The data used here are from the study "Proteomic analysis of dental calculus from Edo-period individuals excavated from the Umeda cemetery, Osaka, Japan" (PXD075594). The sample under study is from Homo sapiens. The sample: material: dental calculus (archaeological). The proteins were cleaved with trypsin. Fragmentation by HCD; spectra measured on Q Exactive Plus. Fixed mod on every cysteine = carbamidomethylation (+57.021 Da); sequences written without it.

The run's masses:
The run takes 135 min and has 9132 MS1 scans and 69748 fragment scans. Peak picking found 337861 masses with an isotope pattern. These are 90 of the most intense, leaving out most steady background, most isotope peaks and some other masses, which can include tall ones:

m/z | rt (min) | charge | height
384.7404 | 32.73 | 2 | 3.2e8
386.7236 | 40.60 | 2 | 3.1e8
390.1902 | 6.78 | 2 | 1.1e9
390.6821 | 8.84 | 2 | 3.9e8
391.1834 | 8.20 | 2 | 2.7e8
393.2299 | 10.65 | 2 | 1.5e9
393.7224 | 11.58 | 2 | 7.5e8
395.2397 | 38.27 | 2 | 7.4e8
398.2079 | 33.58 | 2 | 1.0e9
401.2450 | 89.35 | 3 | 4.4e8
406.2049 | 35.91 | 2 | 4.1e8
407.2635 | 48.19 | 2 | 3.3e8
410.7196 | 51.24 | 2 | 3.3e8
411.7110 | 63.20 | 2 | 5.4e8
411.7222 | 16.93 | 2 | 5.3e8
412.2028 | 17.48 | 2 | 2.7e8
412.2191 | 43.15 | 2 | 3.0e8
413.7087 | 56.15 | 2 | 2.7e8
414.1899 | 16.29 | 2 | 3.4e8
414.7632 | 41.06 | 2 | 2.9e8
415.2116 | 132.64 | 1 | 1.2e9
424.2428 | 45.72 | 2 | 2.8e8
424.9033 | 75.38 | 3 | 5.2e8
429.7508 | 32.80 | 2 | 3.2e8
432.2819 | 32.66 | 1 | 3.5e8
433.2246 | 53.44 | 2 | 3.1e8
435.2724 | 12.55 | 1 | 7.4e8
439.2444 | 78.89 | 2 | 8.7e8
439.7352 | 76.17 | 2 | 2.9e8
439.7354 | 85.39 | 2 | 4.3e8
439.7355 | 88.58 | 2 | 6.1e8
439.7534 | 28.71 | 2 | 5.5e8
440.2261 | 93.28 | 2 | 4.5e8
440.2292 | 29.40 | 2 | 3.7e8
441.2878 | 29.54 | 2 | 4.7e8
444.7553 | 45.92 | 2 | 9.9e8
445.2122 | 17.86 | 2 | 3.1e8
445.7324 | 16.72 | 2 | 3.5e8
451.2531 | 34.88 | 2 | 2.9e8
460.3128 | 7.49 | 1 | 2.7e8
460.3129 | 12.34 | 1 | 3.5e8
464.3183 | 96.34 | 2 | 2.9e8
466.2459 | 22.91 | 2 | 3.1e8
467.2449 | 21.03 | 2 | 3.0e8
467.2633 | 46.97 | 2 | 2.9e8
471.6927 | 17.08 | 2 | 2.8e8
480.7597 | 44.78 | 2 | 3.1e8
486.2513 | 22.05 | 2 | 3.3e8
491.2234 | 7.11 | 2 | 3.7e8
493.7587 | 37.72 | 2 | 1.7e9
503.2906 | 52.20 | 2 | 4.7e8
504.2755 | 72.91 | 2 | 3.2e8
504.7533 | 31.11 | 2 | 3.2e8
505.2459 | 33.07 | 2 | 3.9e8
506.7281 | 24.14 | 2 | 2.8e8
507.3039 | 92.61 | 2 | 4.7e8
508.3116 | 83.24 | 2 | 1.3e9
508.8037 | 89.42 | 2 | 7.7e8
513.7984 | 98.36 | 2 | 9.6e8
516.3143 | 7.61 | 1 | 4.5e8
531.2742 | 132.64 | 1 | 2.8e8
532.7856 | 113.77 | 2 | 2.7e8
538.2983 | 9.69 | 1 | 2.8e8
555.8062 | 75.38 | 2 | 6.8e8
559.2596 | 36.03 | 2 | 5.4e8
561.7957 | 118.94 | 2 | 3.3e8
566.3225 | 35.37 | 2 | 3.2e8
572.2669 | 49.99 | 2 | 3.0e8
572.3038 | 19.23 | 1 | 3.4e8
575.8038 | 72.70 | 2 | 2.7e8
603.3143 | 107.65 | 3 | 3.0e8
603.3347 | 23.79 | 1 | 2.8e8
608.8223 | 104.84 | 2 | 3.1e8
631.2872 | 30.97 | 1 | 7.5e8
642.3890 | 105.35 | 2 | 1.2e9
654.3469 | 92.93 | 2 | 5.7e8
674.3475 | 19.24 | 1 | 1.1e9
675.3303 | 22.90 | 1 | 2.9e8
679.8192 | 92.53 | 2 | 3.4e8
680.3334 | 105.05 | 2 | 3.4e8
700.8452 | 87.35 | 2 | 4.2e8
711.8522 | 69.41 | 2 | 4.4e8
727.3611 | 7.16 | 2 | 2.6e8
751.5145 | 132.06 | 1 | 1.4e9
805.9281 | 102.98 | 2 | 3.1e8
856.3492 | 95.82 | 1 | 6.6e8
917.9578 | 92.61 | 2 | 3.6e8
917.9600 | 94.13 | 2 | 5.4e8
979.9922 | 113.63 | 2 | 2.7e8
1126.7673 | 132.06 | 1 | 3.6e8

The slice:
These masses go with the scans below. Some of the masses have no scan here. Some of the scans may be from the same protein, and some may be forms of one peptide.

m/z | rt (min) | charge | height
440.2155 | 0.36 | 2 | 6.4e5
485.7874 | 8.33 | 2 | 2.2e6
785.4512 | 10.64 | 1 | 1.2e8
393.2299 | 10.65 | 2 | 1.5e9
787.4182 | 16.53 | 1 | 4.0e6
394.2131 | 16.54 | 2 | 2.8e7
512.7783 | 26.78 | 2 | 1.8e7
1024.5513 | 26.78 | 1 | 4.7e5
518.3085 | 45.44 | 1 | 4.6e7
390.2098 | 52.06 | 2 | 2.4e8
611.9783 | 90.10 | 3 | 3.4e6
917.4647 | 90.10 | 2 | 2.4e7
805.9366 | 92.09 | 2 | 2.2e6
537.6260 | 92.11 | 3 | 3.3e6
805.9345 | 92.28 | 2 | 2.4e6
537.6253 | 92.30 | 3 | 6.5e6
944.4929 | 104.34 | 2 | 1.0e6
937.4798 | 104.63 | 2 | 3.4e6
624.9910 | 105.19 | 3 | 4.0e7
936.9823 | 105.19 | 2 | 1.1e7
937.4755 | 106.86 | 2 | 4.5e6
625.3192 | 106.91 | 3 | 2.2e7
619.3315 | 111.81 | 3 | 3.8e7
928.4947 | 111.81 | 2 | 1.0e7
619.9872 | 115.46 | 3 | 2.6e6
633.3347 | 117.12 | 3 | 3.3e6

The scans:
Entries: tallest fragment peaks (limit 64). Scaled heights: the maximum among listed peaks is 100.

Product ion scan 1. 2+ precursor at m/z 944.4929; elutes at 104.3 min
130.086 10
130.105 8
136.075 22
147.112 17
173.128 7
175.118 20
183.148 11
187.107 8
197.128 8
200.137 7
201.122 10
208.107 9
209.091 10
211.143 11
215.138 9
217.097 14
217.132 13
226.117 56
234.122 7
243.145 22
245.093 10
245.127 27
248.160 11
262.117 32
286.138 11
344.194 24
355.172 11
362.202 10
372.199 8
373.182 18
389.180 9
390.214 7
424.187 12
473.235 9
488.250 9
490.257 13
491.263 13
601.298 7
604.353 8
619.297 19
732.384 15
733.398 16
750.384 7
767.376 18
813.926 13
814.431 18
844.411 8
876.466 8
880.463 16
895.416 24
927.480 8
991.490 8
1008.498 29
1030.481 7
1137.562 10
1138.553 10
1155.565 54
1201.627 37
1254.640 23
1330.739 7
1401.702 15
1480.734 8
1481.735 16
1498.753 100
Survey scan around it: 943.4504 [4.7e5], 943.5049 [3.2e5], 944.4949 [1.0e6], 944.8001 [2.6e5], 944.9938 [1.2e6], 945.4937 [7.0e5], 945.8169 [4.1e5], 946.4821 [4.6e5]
ID: FNKPFVFLM[Dioxidation]IEQNTK [90%]
From: Alpha-1-antitrypsin (SERPINA1, P01009)
Ions assigned:
* 147.112 = y1
* 248.160 = y2
* 362.202 = y3
* 490.257 = y4
* 619.297 = y5
* 732.384 = y6
* 895.416 = y7
* 1008.498 = y8
* 1155.565 = y9
* 1254.640 = y10
* 1401.702 = y11
* 1498.753 = y12
* 813.926 = y13++
* 262.117 = b2
* 390.214 = b3
* 733.398 = b6
* 880.463 = b7
* 130.086 = y1-NH3
* 344.194 = y3-H2O
* 473.235 = y4-NH3
* 1137.562 = y9-H2O
* 1480.734 = y12-H2O
* 1481.735 = y12-NH3
* 245.093 = b2-NH3
* 372.199 = b3-H2O
* 373.182 = b3-NH3
* 234.122 = a2
* 217.132 = internal PF-CO
* 243.145 = internal NK
* 245.127 = internal PF
* 424.187 = internal FLM[Dioxidation]
* 491.263 = internal PFVF
* 767.376 = internal PFVFLM[Dioxidation]
* 814.431 = y13++ isotope

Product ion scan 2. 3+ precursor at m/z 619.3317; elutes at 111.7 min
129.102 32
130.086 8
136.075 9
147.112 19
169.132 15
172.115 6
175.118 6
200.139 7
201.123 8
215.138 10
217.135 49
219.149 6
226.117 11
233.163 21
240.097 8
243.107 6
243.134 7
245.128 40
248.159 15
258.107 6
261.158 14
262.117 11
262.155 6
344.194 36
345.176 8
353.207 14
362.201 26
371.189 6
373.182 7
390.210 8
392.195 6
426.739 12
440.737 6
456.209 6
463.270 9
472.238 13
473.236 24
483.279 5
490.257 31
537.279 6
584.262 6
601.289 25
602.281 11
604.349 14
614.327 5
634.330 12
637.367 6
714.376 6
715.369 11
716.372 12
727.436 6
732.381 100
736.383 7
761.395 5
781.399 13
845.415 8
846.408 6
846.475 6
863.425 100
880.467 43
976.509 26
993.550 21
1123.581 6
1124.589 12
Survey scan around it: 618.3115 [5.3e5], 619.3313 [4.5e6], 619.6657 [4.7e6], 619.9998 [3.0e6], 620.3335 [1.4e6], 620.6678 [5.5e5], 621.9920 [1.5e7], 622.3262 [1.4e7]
Against scan 1, this peptide measures about 32.00 Da lighter. The peaks in common include that scan's b2, b3, b7, y1, y2, y3, y4 and y6. Moved by the same mass: that scan's y7 to 863.425, y8 to 976.509, y9 to 1123.581.
ID: FNKPFVFLMIEQNTK [99%]
From: Alpha-1-antitrypsin (SERPINA1, P01009)
Ions assigned:
* 147.112 = y1
* 248.159 = y2
* 362.201 = y3
* 490.257 = y4
* 732.381 = y6
* 863.425 = y7
* 976.509 = y8
* 1123.581 = y9
* 262.117 = b2
* 390.210 = b3
* 634.330 = b5
* 880.467 = b7
* 440.737 = b7++
* 993.550 = b8
* 1124.589 = b9
* 129.102 = y1-H2O
* 130.086 = y1-NH3
* 344.194 = y3-H2O
* 345.176 = y3-NH3
* 473.236 = y4-NH3
* 601.289 = y5-H2O
* 714.376 = y6-H2O
* 845.415 = y7-H2O
* 373.182 = b3-NH3
* 716.372 = b6-NH3
* 215.138 = internal IE-CO
* 233.163 = internal FL-CO
* 240.097 = internal EQ-H2O
* 243.107 = internal QN
* 243.134 = internal IE
* 245.128 = internal PF
* 258.107 = internal EQ
* 261.158 = internal FL
* 371.189 = internal IEQ
* 392.195 = internal FLM
* 604.349 = internal PFVFL

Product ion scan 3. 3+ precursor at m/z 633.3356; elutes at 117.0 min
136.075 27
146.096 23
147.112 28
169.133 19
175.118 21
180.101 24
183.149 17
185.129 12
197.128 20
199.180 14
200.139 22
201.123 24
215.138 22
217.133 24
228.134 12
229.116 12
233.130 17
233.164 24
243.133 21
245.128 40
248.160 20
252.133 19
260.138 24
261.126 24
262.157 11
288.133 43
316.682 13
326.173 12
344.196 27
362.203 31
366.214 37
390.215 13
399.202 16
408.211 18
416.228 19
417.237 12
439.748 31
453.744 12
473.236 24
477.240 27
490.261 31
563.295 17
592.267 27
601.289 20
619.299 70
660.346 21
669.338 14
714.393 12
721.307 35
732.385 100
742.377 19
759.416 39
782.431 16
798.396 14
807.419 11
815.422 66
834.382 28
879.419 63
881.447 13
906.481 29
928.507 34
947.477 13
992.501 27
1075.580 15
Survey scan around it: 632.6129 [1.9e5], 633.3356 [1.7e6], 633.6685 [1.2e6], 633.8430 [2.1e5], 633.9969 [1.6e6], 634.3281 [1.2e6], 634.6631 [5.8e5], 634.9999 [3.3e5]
Compared with scan 2, this peptide measures about 42.01 Da heavier. The peaks in common include scan 2's y1, y2, y3, y4 and y6.
ID: [Delta:H(2)C(2)]-FNKPFVFLM[Oxidation]IEQNTK [80%]; or none of these [20%]
From: Alpha-1-antitrypsin (SERPINA1, P01009), if the peptide is right
Ions assigned:
* 147.112 = y1
* 248.160 = y2
* 362.203 = y3
* 490.261 = y4
* 619.299 = y5
* 732.385 = y6
* 879.419 = y7
* 992.501 = y8
* 288.133 = b2
* 416.228 = b3
* 660.346 = b5
* 759.416 = b6
* 906.481 = b7
* 453.744 = b7++
* 344.196 = y3-H2O
* 473.236 = y4-NH3
* 601.289 = y5-H2O
* 815.422 = y7-CH4SO
* 928.507 = y8-CH4SO
* 1075.580 = y9-CH4SO
* 399.202 = b3-NH3
* 146.096 = a1
* 260.138 = a2
* 215.138 = internal IE-CO
* 217.133 = internal PF-CO
* 233.130 = internal LM[Oxidation]-CO
* 243.133 = internal IE
* 245.128 = internal PF
* 261.126 = internal LM[Oxidation]

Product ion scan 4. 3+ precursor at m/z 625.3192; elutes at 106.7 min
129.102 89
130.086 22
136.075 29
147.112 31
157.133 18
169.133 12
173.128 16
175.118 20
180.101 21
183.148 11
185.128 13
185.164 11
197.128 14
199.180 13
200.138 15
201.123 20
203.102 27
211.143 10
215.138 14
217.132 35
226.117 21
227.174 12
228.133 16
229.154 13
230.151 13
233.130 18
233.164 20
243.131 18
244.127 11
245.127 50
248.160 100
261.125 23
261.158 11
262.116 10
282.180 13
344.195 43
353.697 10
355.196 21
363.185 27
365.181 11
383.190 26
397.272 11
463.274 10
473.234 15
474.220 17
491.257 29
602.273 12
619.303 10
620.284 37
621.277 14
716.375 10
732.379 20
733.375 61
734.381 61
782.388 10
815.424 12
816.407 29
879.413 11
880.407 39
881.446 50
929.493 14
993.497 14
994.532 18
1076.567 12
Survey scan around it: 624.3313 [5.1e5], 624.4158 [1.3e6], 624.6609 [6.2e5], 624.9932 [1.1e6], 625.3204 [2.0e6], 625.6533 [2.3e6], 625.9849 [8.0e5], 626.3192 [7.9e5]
ID: FN[Deamidated]KPFVFLM[Oxidation]IEQN[Deamidated]TK [65%]; or none of these [35%]
From: Alpha-1-antitrypsin (SERPINA1, P01009), if the peptide is right
Ions assigned:
* 147.112 = y1
* 248.160 = y2
* 363.185 = y3
* 620.284 = y5
* 733.375 = y6
* 880.407 = y7
* 993.497 = y8
* 734.381 = b6
* 881.446 = b7
* 994.532 = b8
* 129.102 = y1-H2O
* 130.086 = y1-NH3
* 230.151 = y2-H2O
* 473.234 = y4-H2O
* 474.220 = y4-NH3
* 602.273 = y5-H2O
* 816.407 = y7-CH4SO
* 929.493 = y8-CH4SO
* 716.375 = b6-H2O
* 619.303 = parent-H2O+++
* 344.195 = internal PFV

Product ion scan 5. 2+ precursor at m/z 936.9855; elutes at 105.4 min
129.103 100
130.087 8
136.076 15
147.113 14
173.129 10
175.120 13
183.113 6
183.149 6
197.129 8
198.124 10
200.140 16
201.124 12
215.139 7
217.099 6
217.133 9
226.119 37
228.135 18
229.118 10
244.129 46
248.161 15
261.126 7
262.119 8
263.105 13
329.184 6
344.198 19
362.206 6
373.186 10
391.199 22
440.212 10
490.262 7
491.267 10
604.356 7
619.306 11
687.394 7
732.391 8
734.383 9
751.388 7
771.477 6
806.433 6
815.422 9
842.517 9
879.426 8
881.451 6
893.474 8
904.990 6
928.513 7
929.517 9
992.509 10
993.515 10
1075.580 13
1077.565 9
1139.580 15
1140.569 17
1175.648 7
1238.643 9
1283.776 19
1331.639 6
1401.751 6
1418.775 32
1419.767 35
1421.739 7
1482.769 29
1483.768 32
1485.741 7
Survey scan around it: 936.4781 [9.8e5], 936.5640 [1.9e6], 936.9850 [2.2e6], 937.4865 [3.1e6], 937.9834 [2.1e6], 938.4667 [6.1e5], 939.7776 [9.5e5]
Compared with scan 2, this peptide measures about 16.98 Da heavier. The peaks in common include that scan's y1, y2, y3, y4 and y6.
ID: FN[Deamidated]KPFVFLM[Oxidation]IEQNTK [95%]
From: Alpha-1-antitrypsin (SERPINA1, P01009)
Ions assigned:
* 147.113 = y1
* 248.161 = y2
* 362.206 = y3
* 490.262 = y4
* 619.306 = y5
* 732.391 = y6
* 879.426 = y7
* 440.212 = y7++
* 992.509 = y8
* 1139.580 = y9
* 1238.643 = y10
* 1482.769 = y12
* 263.105 = b2
* 391.199 = b3
* 734.383 = b6
* 881.451 = b7
* 129.103 = y1-H2O
* 130.087 = y1-NH3
* 815.422 = y7-CH4SO
* 928.513 = y8-CH4SO
* 1075.580 = y9-CH4SO
* 1418.775 = y12-CH4SO
* 373.186 = b3-H2O
* 904.990 = parent-CH4SO++
* 344.198 = internal PFV
* 491.267 = internal PFVF
* 751.388 = internal PFVFLM[Oxidation]
* 993.515 = y8 isotope
* 1419.767 = y12-CH4SO isotope
* 1483.768 = y12 isotope

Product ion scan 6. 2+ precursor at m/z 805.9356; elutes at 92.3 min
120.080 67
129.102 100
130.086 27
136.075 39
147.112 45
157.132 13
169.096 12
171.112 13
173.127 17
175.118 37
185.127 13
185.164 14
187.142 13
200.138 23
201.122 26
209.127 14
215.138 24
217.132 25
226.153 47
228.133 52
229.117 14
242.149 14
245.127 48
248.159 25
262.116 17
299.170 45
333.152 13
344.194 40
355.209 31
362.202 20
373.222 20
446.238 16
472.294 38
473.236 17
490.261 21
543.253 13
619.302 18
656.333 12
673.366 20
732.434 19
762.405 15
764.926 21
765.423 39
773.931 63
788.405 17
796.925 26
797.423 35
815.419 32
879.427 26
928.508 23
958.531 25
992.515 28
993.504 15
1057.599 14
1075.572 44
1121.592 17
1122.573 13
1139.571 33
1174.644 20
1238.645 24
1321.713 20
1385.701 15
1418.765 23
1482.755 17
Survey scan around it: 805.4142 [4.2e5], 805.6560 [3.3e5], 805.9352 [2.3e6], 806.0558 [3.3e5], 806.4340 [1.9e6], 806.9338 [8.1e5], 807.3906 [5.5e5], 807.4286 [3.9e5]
Compared with scan 2, this peptide measures about 245.12 Da lighter. Shared peaks include scan 2's y1, y2, y3 and y4.
ID: KPFVFLM[Oxidation]IEQNTK [99%]
From: Alpha-1-antitrypsin (SERPINA1, P01009)
Ions assigned:
* 147.112 = y1
* 248.159 = y2
* 362.202 = y3
* 490.261 = y4
* 619.302 = y5
* 879.427 = y7
* 992.515 = y8
* 1139.571 = y9
* 1238.645 = y10
* 1385.701 = y11
* 1482.755 = y12
* 226.153 = b2
* 373.222 = b3
* 472.294 = b4
* 732.434 = b6
* 1121.592 = b9
* 129.102 = y1-H2O
* 130.086 = y1-NH3
* 344.194 = y3-H2O
* 473.236 = y4-NH3
* 815.419 = y7-CH4SO
* 928.508 = y8-CH4SO
* 1075.572 = y9-CH4SO
* 1174.644 = y10-CH4SO
* 1321.713 = y11-CH4SO
* 1418.765 = y12-CH4SO
* 209.127 = b2-NH3
* 355.209 = b3-H2O
* 1057.599 = b9-CH4SO
* 773.931 = parent-CH4SO++
* 796.925 = parent-H2O++
* 797.423 = parent-NH3++
* 217.132 = internal PF-CO
* 245.127 = internal PF
* 120.080 = immonium F

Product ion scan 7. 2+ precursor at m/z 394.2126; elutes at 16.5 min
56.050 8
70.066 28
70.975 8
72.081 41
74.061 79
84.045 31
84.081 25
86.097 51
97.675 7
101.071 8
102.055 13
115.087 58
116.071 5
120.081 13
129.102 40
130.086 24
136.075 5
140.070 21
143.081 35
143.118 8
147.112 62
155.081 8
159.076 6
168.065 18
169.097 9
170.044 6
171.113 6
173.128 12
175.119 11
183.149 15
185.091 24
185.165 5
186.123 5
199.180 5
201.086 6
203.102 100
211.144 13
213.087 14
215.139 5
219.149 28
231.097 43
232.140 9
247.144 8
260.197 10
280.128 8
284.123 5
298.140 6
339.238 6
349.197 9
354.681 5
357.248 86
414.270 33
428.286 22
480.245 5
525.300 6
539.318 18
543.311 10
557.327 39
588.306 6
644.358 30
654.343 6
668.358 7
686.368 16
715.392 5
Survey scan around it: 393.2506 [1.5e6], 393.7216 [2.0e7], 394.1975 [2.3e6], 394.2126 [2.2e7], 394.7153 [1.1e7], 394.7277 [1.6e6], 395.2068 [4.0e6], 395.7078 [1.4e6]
ID: TEEAPLK [99%]
From: Alpha-1-antitrypsin (SERPINA1, P01009)
Ions assigned:
* 147.112 = y1
* 260.197 = y2
* 357.248 = y3
* 428.286 = y4
* 557.327 = y5
* 686.368 = y6
* 231.097 = b2
* 129.102 = y1-H2O
* 130.086 = y1-NH3
* 339.238 = y3-H2O
* 539.318 = y5-H2O
* 668.358 = y6-H2O
* 213.087 = b2-H2O
* 74.061 = a1
* 203.102 = a2
* 169.097 = internal AP
* 183.149 = internal PL-CO
* 201.086 = internal EA
* 211.144 = internal PL
* 280.128 = internal EAP-H2O
* 298.140 = internal EAP
* 70.066 = immonium P
* 84.045 = immonium E-H2O
* 84.081 = immonium K-NH3
* 86.097 = immonium L/I
* 102.055 = immonium E

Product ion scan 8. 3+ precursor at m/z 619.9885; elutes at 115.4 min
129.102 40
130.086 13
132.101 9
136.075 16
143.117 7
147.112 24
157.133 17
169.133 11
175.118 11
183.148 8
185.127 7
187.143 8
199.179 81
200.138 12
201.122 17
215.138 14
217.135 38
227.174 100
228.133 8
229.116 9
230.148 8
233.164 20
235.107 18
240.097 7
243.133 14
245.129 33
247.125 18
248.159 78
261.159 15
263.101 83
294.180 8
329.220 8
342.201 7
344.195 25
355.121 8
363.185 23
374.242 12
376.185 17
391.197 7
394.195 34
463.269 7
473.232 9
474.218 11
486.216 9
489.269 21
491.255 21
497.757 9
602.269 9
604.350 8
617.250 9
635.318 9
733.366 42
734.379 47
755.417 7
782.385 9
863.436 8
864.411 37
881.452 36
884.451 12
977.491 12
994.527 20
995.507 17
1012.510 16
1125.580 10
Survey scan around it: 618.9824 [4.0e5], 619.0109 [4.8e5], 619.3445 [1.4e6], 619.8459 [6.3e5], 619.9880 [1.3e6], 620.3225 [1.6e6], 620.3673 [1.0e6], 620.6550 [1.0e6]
Against scan 5, the neutral mass is about 15.01 Da lighter. Shared peaks include scan 5's b2, b3, b6, b7, y1 and y2. Shifted by that mass: scan 5's y7 to 864.411, y8 to 977.491.
ID: FN[Deamidated]KPFVFLMIEQN[Deamidated]TK [95%]
From: Alpha-1-antitrypsin (SERPINA1, P01009)
Ions assigned:
* 147.112 = y1
* 248.159 = y2
* 363.185 = y3
* 733.366 = y6
* 864.411 = y7
* 977.491 = y8
* 263.101 = b2
* 391.197 = b3
* 635.318 = b5
* 734.379 = b6
* 881.452 = b7
* 994.527 = b8
* 1125.580 = b9
* 129.102 = y1-H2O
* 130.086 = y1-NH3
* 230.148 = y2-H2O
* 473.232 = y4-H2O
* 474.218 = y4-NH3
* 602.269 = y5-H2O
* 863.436 = b7-H2O
* 235.107 = a2
* 215.138 = internal IE-CO
* 233.164 = internal FL-CO
* 243.133 = internal IE
* 245.129 = internal PF
* 261.159 = internal FL
* 344.195 = internal PFV
* 486.216 = internal IEQN[Deamidated]
* 604.350 = internal PFVFL

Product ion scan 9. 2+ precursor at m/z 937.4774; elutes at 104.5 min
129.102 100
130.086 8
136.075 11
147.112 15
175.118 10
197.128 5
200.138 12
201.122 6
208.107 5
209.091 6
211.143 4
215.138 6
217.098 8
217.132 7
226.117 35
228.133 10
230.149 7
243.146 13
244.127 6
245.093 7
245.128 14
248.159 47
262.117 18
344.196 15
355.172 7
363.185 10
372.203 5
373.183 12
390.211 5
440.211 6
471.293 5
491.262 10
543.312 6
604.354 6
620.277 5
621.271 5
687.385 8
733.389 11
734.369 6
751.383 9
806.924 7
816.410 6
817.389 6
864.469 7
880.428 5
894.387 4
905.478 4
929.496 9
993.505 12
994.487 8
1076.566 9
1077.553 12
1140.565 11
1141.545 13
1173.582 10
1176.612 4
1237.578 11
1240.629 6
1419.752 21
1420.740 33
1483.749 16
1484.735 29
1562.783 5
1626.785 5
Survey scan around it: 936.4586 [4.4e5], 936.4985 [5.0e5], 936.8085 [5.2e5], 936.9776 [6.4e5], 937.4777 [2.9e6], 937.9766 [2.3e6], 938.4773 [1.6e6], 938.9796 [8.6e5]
Compared with scan 5, the neutral mass is about 0.98 Da heavier. The peaks in common include that scan's y1 and y2. Moved by the same mass: that scan's y3 to 363.185.
ID: FNKPFVFLM[Oxidation]IEQ[Deamidated]N[Deamidated]TK [95%]
From: Alpha-1-antitrypsin (SERPINA1, P01009)
Ions assigned:
* 147.112 = y1
* 248.159 = y2
* 363.185 = y3
* 621.271 = y5
* 734.369 = y6
* 994.487 = y8
* 1141.545 = y9
* 1240.629 = y10
* 1484.735 = y12
* 806.924 = y13++
* 262.117 = b2
* 390.211 = b3
* 733.389 = b6
* 1626.785 = b13
* 129.102 = y1-H2O
* 130.086 = y1-NH3
* 230.149 = y2-H2O
* 817.389 = y7-CH4SO
* 1176.612 = y10-CH4SO
* 1420.740 = y12-CH4SO
* 245.093 = b2-NH3
* 372.203 = b3-H2O
* 373.183 = b3-NH3
* 1562.783 = b13-CH4SO
* 905.478 = parent-CH4SO++
* 344.196 = internal PFV
* 491.262 = internal PFVF
* 751.383 = internal PFVFLM[Oxidation]

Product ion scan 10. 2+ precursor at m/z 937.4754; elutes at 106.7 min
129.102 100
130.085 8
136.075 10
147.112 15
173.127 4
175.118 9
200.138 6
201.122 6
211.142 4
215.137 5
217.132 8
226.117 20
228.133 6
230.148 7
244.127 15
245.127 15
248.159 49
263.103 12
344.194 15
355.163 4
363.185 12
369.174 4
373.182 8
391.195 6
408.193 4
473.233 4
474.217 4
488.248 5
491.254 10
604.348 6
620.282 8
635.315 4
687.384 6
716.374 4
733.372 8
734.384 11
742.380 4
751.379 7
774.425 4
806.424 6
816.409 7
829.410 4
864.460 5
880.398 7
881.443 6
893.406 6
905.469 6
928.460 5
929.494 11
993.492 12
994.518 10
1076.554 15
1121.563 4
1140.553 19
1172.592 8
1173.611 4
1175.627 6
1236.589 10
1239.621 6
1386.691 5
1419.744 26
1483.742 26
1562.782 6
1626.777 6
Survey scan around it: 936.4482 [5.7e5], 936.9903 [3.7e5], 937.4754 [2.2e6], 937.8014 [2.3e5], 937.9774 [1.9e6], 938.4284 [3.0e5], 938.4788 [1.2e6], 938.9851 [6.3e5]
Same precursor as scan 9, but 2 min later. A modification may sit on another residue here, which would move the fragments between the two sites. Recurring here: scan 9's b13, y1, y2 and y3.
ID: FN[Deamidated]KPFVFLM[Oxidation]IEQN[Deamidated]TK [98%]
From: Alpha-1-antitrypsin (SERPINA1, P01009)
Ions assigned:
* 147.112 = y1
* 248.159 = y2
* 363.185 = y3
* 620.282 = y5
* 733.372 = y6
* 880.398 = y7
* 993.492 = y8
* 1140.553 = y9
* 1239.621 = y10
* 1386.691 = y11
* 1483.742 = y12
* 742.380 = y12++
* 806.424 = y13++
* 263.103 = b2
* 391.195 = b3
* 488.248 = b4
* 635.315 = b5
* 734.384 = b6
* 881.443 = b7
* 1626.777 = b13
* 129.102 = y1-H2O
* 130.085 = y1-NH3
* 230.148 = y2-H2O
* 473.233 = y4-H2O
* 474.217 = y4-NH3
* 816.409 = y7-CH4SO
* 929.494 = y8-CH4SO
* 1076.554 = y9-CH4SO
* 1175.627 = y10-CH4SO
* 1419.744 = y12-CH4SO
* 774.425 = y13-CH4SO++
* 373.182 = b3-H2O
* 716.374 = b6-H2O
* 1562.782 = b13-CH4SO
* 905.469 = parent-CH4SO++
* 928.460 = parent-H2O++
* 217.132 = internal PF-CO
* 244.127 = internal N[Deamidated]K
* 245.127 = internal PF
* 344.194 = internal PFV
* 408.193 = internal FLM[Oxidation]
* 604.348 = internal PFVFL
* 751.379 = internal PFVFLM[Oxidation]

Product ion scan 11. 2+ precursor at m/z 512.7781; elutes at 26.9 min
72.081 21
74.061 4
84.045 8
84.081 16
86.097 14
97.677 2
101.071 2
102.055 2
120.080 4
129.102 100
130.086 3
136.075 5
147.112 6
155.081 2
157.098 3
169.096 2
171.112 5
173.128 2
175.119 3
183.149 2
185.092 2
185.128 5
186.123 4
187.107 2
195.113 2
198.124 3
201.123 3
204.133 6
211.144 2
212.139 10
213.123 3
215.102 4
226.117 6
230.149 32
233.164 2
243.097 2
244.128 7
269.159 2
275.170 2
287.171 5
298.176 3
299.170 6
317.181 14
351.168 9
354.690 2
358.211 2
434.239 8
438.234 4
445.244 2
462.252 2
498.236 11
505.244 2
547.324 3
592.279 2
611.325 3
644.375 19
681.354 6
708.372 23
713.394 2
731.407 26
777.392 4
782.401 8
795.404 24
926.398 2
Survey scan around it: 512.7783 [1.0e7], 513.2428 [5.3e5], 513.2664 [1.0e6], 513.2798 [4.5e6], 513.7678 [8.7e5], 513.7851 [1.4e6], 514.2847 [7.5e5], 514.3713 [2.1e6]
ID: TKSPLFM[Oxidation]GK [99%]
From: Alpha-1-antitrypsin (SERPINA1, P01009)
Ions assigned:
* 147.112 = y1
* 204.133 = y2
* 351.168 = y3
* 498.236 = y4
* 611.325 = y5
* 708.372 = y6
* 354.690 = y6++
* 795.404 = y7
* 462.252 = y8++
* 230.149 = b2
* 317.181 = b3
* 129.102 = y1-H2O
* 130.086 = y1-NH3
* 186.123 = y2-H2O
* 187.107 = y2-NH3
* 287.171 = y3-CH4SO
* 434.239 = y4-CH4SO
* 547.324 = y5-CH4SO
* 644.375 = y6-CH4SO
* 731.407 = y7-CH4SO
* 777.392 = y7-H2O
* 212.139 = b2-H2O
* 213.123 = b2-NH3
* 299.170 = b3-H2O
* 74.061 = a1
* 298.176 = internal SPL
* 358.211 = internal PLF
* 445.244 = internal SPLF
* 505.244 = internal PLFM[Oxidation]
* 84.081 = immonium K-NH3
* 86.097 = immonium L/I
* 120.080 = immonium F

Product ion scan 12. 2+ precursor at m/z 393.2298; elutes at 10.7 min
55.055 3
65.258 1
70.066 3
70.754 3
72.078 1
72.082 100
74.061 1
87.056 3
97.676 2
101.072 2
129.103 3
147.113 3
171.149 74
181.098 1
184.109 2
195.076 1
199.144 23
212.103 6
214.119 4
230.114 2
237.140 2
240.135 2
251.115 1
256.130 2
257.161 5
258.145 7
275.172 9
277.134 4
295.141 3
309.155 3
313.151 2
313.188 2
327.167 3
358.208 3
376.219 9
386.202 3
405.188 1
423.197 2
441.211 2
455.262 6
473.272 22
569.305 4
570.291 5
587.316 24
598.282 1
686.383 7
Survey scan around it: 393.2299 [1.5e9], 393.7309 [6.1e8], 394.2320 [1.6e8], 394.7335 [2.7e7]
ID: VVNPTQK [99%]
From: Alpha-1-antitrypsin (SERPINA1, P01009) (or a close relative)
Ions assigned:
* 147.113 = y1
* 275.172 = y2
* 376.219 = y3
* 473.272 = y4
* 237.140 = y4++
* 587.316 = y5
* 686.383 = y6
* 199.144 = b2
* 313.188 = b3
* 129.103 = y1-H2O
* 257.161 = y2-H2O
* 258.145 = y2-NH3
* 358.208 = y3-H2O
* 455.262 = y4-H2O
* 569.305 = y5-H2O
* 570.291 = y5-NH3
* 171.149 = a2
* 184.109 = internal NP-CO
* 212.103 = internal NP
* 214.119 = internal VN
* 230.114 = internal TQ
* 295.141 = internal NPT-H2O
* 309.155 = internal PTQ-H2O
* 313.151 = internal NPT
* 327.167 = internal PTQ
* 441.211 = internal NPTQ
* 70.066 = immonium P
* 72.082 = immonium V
* 74.061 = immonium T
* 87.056 = immonium N
* 101.072 = immonium Q

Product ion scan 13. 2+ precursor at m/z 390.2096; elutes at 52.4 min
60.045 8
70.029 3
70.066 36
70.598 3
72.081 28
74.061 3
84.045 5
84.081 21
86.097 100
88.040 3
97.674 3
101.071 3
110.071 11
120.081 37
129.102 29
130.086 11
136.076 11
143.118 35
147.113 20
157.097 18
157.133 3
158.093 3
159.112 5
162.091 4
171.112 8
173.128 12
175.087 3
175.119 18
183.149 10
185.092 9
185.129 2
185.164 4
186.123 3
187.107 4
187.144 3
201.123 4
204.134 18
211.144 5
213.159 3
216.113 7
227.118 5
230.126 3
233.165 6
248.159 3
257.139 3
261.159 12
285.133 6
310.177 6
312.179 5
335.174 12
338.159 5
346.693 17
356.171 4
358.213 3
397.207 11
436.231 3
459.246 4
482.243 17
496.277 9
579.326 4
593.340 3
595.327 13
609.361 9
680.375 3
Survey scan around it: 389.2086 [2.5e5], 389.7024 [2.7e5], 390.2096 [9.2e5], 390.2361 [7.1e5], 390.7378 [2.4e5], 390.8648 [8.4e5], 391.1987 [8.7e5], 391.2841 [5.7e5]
ID: SPLFMGK [99%]
From: Alpha-1-antitrypsin (SERPINA1, P01009)
Ions assigned:
* 147.113 = y1
* 204.134 = y2
* 335.174 = y3
* 482.243 = y4
* 595.327 = y5
* 346.693 = y6++
* 185.092 = b2
* 129.102 = y1-H2O
* 130.086 = y1-NH3
* 186.123 = y2-H2O
* 187.107 = y2-NH3
* 60.045 = a1
* 157.097 = a2
* 183.149 = internal PL-CO
* 211.144 = internal PL
* 233.165 = internal LF-CO
* 261.159 = internal LF
* 358.213 = internal PLF
* 70.066 = immonium P
* 84.081 = immonium K-NH3
* 86.097 = immonium L/I
* 120.081 = immonium F

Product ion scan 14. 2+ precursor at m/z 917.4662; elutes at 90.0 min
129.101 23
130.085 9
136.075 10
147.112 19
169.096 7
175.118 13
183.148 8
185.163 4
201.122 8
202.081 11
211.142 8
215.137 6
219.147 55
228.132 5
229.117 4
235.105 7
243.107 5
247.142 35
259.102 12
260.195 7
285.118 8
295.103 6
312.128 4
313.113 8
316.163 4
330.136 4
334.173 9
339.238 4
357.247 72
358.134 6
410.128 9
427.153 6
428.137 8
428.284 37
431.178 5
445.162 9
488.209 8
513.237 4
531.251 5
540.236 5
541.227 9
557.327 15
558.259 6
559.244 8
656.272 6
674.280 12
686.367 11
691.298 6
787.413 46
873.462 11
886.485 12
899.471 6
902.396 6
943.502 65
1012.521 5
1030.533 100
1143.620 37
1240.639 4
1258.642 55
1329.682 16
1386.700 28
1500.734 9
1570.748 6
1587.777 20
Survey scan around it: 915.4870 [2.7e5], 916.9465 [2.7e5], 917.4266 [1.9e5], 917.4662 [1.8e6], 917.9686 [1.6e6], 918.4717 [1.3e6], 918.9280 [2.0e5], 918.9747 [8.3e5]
Compared with scan 7, the neutral mass is about 1046.51 Da heavier. Shared peaks include scan 7's y1, y2, y3, y4, y5 and y6.
ID: VFSNGADLSGVTEEAPLK [99%]
From: Alpha-1-antitrypsin (SERPINA1, P01009)
Ions assigned:
* 147.112 = y1
* 260.195 = y2
* 357.247 = y3
* 428.284 = y4
* 557.327 = y5
* 686.367 = y6
* 787.413 = y7
* 886.485 = y8
* 943.502 = y9
* 1030.533 = y10
* 1143.620 = y11
* 1258.642 = y12
* 1329.682 = y13
* 1386.700 = y14
* 1500.734 = y15
* 1587.777 = y16
* 247.142 = b2
* 334.173 = b3
* 691.298 = b7
* 129.101 = y1-H2O
* 130.085 = y1-NH3
* 339.238 = y3-H2O
* 1012.521 = y10-H2O
* 1240.639 = y12-H2O
* 1570.748 = y16-NH3
* 316.163 = b3-H2O
* 488.209 = b5-NH3
* 558.259 = b6-H2O
* 559.244 = b6-NH3
* 219.147 = a2
* 169.096 = internal AP
* 183.148 = internal PL-CO
* 201.122 = internal LS
* 202.081 = internal SN
* 211.142 = internal PL
* 229.117 = internal DL
* 235.105 = internal FS
* 243.107 = internal NGA
* 259.102 = internal SNG
* 330.136 = internal SNGA
* 358.134 = internal NGAD

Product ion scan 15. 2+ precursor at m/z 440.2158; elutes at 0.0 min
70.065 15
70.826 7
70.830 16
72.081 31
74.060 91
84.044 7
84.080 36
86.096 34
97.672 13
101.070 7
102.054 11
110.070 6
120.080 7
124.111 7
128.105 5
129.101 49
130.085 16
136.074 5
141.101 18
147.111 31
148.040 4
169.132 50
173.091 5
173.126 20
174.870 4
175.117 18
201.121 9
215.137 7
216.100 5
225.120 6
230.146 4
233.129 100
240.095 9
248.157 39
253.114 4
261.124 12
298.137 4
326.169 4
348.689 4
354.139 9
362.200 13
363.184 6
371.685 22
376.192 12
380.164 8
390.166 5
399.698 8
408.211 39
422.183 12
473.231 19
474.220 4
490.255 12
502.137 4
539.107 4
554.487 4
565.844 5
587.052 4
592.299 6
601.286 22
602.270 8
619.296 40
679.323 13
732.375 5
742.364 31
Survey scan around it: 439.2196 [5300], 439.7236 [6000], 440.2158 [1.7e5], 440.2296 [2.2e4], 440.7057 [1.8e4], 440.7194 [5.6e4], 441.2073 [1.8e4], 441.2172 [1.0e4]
Against scan 6, the neutral mass is about 731.44 Da lighter. Recurring here: scan 6's y1, y2, y3, y4 and y5.
ID: M[Oxidation]IEQNTK [99%]
From: Alpha-1-antitrypsin (SERPINA1, P01009)
Ions assigned:
* 147.111 = y1
* 248.157 = y2
* 362.200 = y3
* 490.255 = y4
* 619.296 = y5
* 732.375 = y6
* 261.124 = b2
* 390.166 = b3
* 129.101 = y1-H2O
* 130.085 = y1-NH3
* 230.146 = y2-H2O
* 473.231 = y4-NH3
* 601.286 = y5-H2O
* 602.270 = y5-NH3
* 326.169 = b3-CH4SO
* 233.129 = a2
* 408.211 = parent-CH4SO++
* 74.060 = immonium T
* 84.044 = immonium E-H2O
* 84.080 = immonium K-NH3
* 86.096 = immonium L/I
* 101.070 = immonium Q
* 102.054 = immonium E

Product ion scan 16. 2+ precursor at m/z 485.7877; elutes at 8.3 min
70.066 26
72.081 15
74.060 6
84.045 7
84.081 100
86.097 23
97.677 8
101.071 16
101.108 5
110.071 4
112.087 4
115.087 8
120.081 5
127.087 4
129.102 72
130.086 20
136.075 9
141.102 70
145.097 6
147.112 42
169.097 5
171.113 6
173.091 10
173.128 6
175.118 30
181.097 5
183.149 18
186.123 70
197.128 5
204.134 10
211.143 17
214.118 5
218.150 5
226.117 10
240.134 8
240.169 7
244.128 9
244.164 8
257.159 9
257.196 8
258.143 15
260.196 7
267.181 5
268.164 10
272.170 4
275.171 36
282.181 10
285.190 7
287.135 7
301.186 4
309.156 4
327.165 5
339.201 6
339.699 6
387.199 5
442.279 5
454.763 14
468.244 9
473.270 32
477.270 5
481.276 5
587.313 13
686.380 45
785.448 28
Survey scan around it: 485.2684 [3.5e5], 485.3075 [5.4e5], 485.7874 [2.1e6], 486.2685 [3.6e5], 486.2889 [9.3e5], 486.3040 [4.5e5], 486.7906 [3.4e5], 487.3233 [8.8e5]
Compared with scan 12, the neutral mass is about 185.12 Da heavier. Recurring here: that scan's y1, y2, y4, y5 and y6.
ID: GKVVNPTQK [99%]
From: Alpha-1-antitrypsin (SERPINA1, P01009) (or a close relative)
Ions assigned:
* 147.112 = y1
* 275.171 = y2
* 473.270 = y4
* 587.313 = y5
* 686.380 = y6
* 785.448 = y7
* 186.123 = b2
* 285.190 = b3
* 129.102 = y1-H2O
* 130.086 = y1-NH3
* 257.159 = y2-H2O
* 258.143 = y2-NH3
* 169.097 = b2-NH3
* 267.181 = b3-H2O
* 268.164 = b3-NH3
* 481.276 = b5-NH3
* 339.699 = b7-H2O++
* 257.196 = a3
* 477.270 = parent-NH3++
* 309.156 = internal PTQ-H2O
* 327.165 = internal PTQ
* 70.066 = immonium P
* 72.081 = immonium V
* 74.060 = immonium T
* 84.045 = immonium Q-NH3
* 84.081 = immonium K-NH3
* 101.071 = immonium Q
* 101.108 = immonium K

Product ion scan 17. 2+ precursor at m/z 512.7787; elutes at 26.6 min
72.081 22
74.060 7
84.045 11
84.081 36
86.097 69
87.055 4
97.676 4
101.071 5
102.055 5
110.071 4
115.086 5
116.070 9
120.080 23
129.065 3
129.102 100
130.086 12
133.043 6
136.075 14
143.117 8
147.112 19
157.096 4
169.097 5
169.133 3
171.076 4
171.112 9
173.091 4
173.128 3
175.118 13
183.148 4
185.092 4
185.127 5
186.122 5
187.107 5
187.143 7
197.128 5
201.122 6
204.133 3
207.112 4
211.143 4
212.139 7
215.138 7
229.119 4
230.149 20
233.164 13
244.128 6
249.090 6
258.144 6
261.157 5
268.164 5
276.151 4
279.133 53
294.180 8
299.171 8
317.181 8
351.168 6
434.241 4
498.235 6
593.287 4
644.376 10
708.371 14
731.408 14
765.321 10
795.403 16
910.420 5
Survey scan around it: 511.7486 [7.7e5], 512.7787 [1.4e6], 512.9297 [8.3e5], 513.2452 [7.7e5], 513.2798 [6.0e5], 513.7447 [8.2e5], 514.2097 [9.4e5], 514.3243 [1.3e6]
Same precursor as scan 11 and at about the same time. The peaks in common include scan 11's b2, b3, y1, y2, y3, y4, y6 and y7.
ID: TKSPLFM[Oxidation]GK [99%]
From: Alpha-1-antitrypsin (SERPINA1, P01009)
Ions assigned:
* 147.112 = y1
* 204.133 = y2
* 351.168 = y3
* 498.235 = y4
* 708.371 = y6
* 795.403 = y7
* 230.149 = b2
* 317.181 = b3
* 129.102 = y1-H2O
* 130.086 = y1-NH3
* 186.122 = y2-H2O
* 187.107 = y2-NH3
* 434.241 = y4-CH4SO
* 644.376 = y6-CH4SO
* 731.408 = y7-CH4SO
* 212.139 = b2-H2O
* 299.171 = b3-H2O
* 74.060 = a1
* 84.081 = immonium K-NH3
* 86.097 = immonium L/I
* 120.080 = immonium F

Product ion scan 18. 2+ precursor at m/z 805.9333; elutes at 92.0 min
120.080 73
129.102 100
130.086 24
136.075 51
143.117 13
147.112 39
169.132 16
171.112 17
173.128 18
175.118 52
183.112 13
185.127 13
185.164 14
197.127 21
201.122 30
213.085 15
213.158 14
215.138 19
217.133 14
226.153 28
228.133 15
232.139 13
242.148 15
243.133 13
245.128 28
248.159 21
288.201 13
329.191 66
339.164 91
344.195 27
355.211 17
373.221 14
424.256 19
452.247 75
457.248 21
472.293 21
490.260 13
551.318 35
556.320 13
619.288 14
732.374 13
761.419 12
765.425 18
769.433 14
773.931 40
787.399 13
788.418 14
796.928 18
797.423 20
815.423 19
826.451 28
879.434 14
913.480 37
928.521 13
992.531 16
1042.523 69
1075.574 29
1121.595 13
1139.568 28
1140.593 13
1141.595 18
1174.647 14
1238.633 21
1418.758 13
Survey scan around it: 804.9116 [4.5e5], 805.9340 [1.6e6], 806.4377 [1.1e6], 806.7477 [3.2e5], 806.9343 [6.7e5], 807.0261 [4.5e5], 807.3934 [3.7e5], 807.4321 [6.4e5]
Same precursor as scan 6 and at about the same time. The peaks in common include scan 6's b3, b4, b9, y1, y2, y4, y9 and y10.
ID: KPFVFLM[Oxidation]IEQNTK [99%]
From: Alpha-1-antitrypsin (SERPINA1, P01009)
Ions assigned:
* 147.112 = y1
* 248.159 = y2
* 490.260 = y4
* 1139.568 = y9
* 1238.633 = y10
* 226.153 = b2
* 373.221 = b3
* 472.293 = b4
* 1121.595 = b9
* 129.102 = y1-H2O
* 130.086 = y1-NH3
* 344.195 = y3-H2O
* 815.423 = y7-CH4SO
* 1075.574 = y9-CH4SO
* 1418.758 = y12-CH4SO
* 355.211 = b3-H2O
* 773.931 = parent-CH4SO++
* 796.928 = parent-H2O++
* 797.423 = parent-NH3++
* 120.080 = immonium F

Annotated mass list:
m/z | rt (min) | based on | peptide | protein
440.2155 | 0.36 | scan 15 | M[Oxidation]IEQNTK | SERPINA1
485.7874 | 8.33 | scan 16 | GKVVNPTQK | SERPINA1 (or a close relative)
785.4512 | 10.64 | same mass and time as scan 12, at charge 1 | VVNPTQK | SERPINA1 (or a close relative)
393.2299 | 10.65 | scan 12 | VVNPTQK | SERPINA1 (or a close relative)
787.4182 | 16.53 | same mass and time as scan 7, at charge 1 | TEEAPLK | SERPINA1
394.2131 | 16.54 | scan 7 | TEEAPLK | SERPINA1
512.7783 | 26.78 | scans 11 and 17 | TKSPLFM[Oxidation]GK | SERPINA1
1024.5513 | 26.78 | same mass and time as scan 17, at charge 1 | TKSPLFM[Oxidation]GK | SERPINA1
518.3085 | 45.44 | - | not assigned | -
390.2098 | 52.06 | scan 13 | SPLFMGK | SERPINA1
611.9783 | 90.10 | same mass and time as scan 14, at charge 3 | VFSNGADLSGVTEEAPLK | SERPINA1
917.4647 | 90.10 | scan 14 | VFSNGADLSGVTEEAPLK | SERPINA1
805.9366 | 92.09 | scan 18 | KPFVFLM[Oxidation]IEQNTK | SERPINA1
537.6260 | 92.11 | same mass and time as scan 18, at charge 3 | KPFVFLM[Oxidation]IEQNTK | SERPINA1
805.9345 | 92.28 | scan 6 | KPFVFLM[Oxidation]IEQNTK | SERPINA1
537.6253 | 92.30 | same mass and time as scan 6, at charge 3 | KPFVFLM[Oxidation]IEQNTK | SERPINA1
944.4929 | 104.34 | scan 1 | FNKPFVFLM[Dioxidation]IEQNTK | SERPINA1
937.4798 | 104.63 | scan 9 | FNKPFVFLM[Oxidation]IEQ[Deamidated]N[Deamidated]TK | SERPINA1
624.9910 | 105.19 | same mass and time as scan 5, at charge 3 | FN[Deamidated]KPFVFLM[Oxidation]IEQNTK | SERPINA1
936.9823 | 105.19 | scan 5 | FN[Deamidated]KPFVFLM[Oxidation]IEQNTK | SERPINA1
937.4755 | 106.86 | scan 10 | FN[Deamidated]KPFVFLM[Oxidation]IEQN[Deamidated]TK | SERPINA1
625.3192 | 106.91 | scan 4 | FN[Deamidated]KPFVFLM[Oxidation]IEQN[Deamidated]TK (uncertain) | SERPINA1, if the peptide is right
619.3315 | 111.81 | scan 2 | FNKPFVFLMIEQNTK | SERPINA1
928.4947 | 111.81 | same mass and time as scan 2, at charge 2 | FNKPFVFLMIEQNTK | SERPINA1
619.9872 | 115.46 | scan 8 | FN[Deamidated]KPFVFLMIEQN[Deamidated]TK | SERPINA1
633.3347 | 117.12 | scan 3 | [Delta:H(2)C(2)]-FNKPFVFLM[Oxidation]IEQNTK (uncertain) | SERPINA1, if the peptide is right

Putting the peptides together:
- Scans 1, 2, 5, 6, 7, 8, 9, 10, 11, 12, 13, 14, 15, 16, 17 and 18: 9 peptides of Alpha-1-antitrypsin (SERPINA1, P01009). These scans cover residues 335-352 and 390-418 of its 418 residues. 2 of the peptides could also come from a close relative. Scans 3 and 4 may belong here too.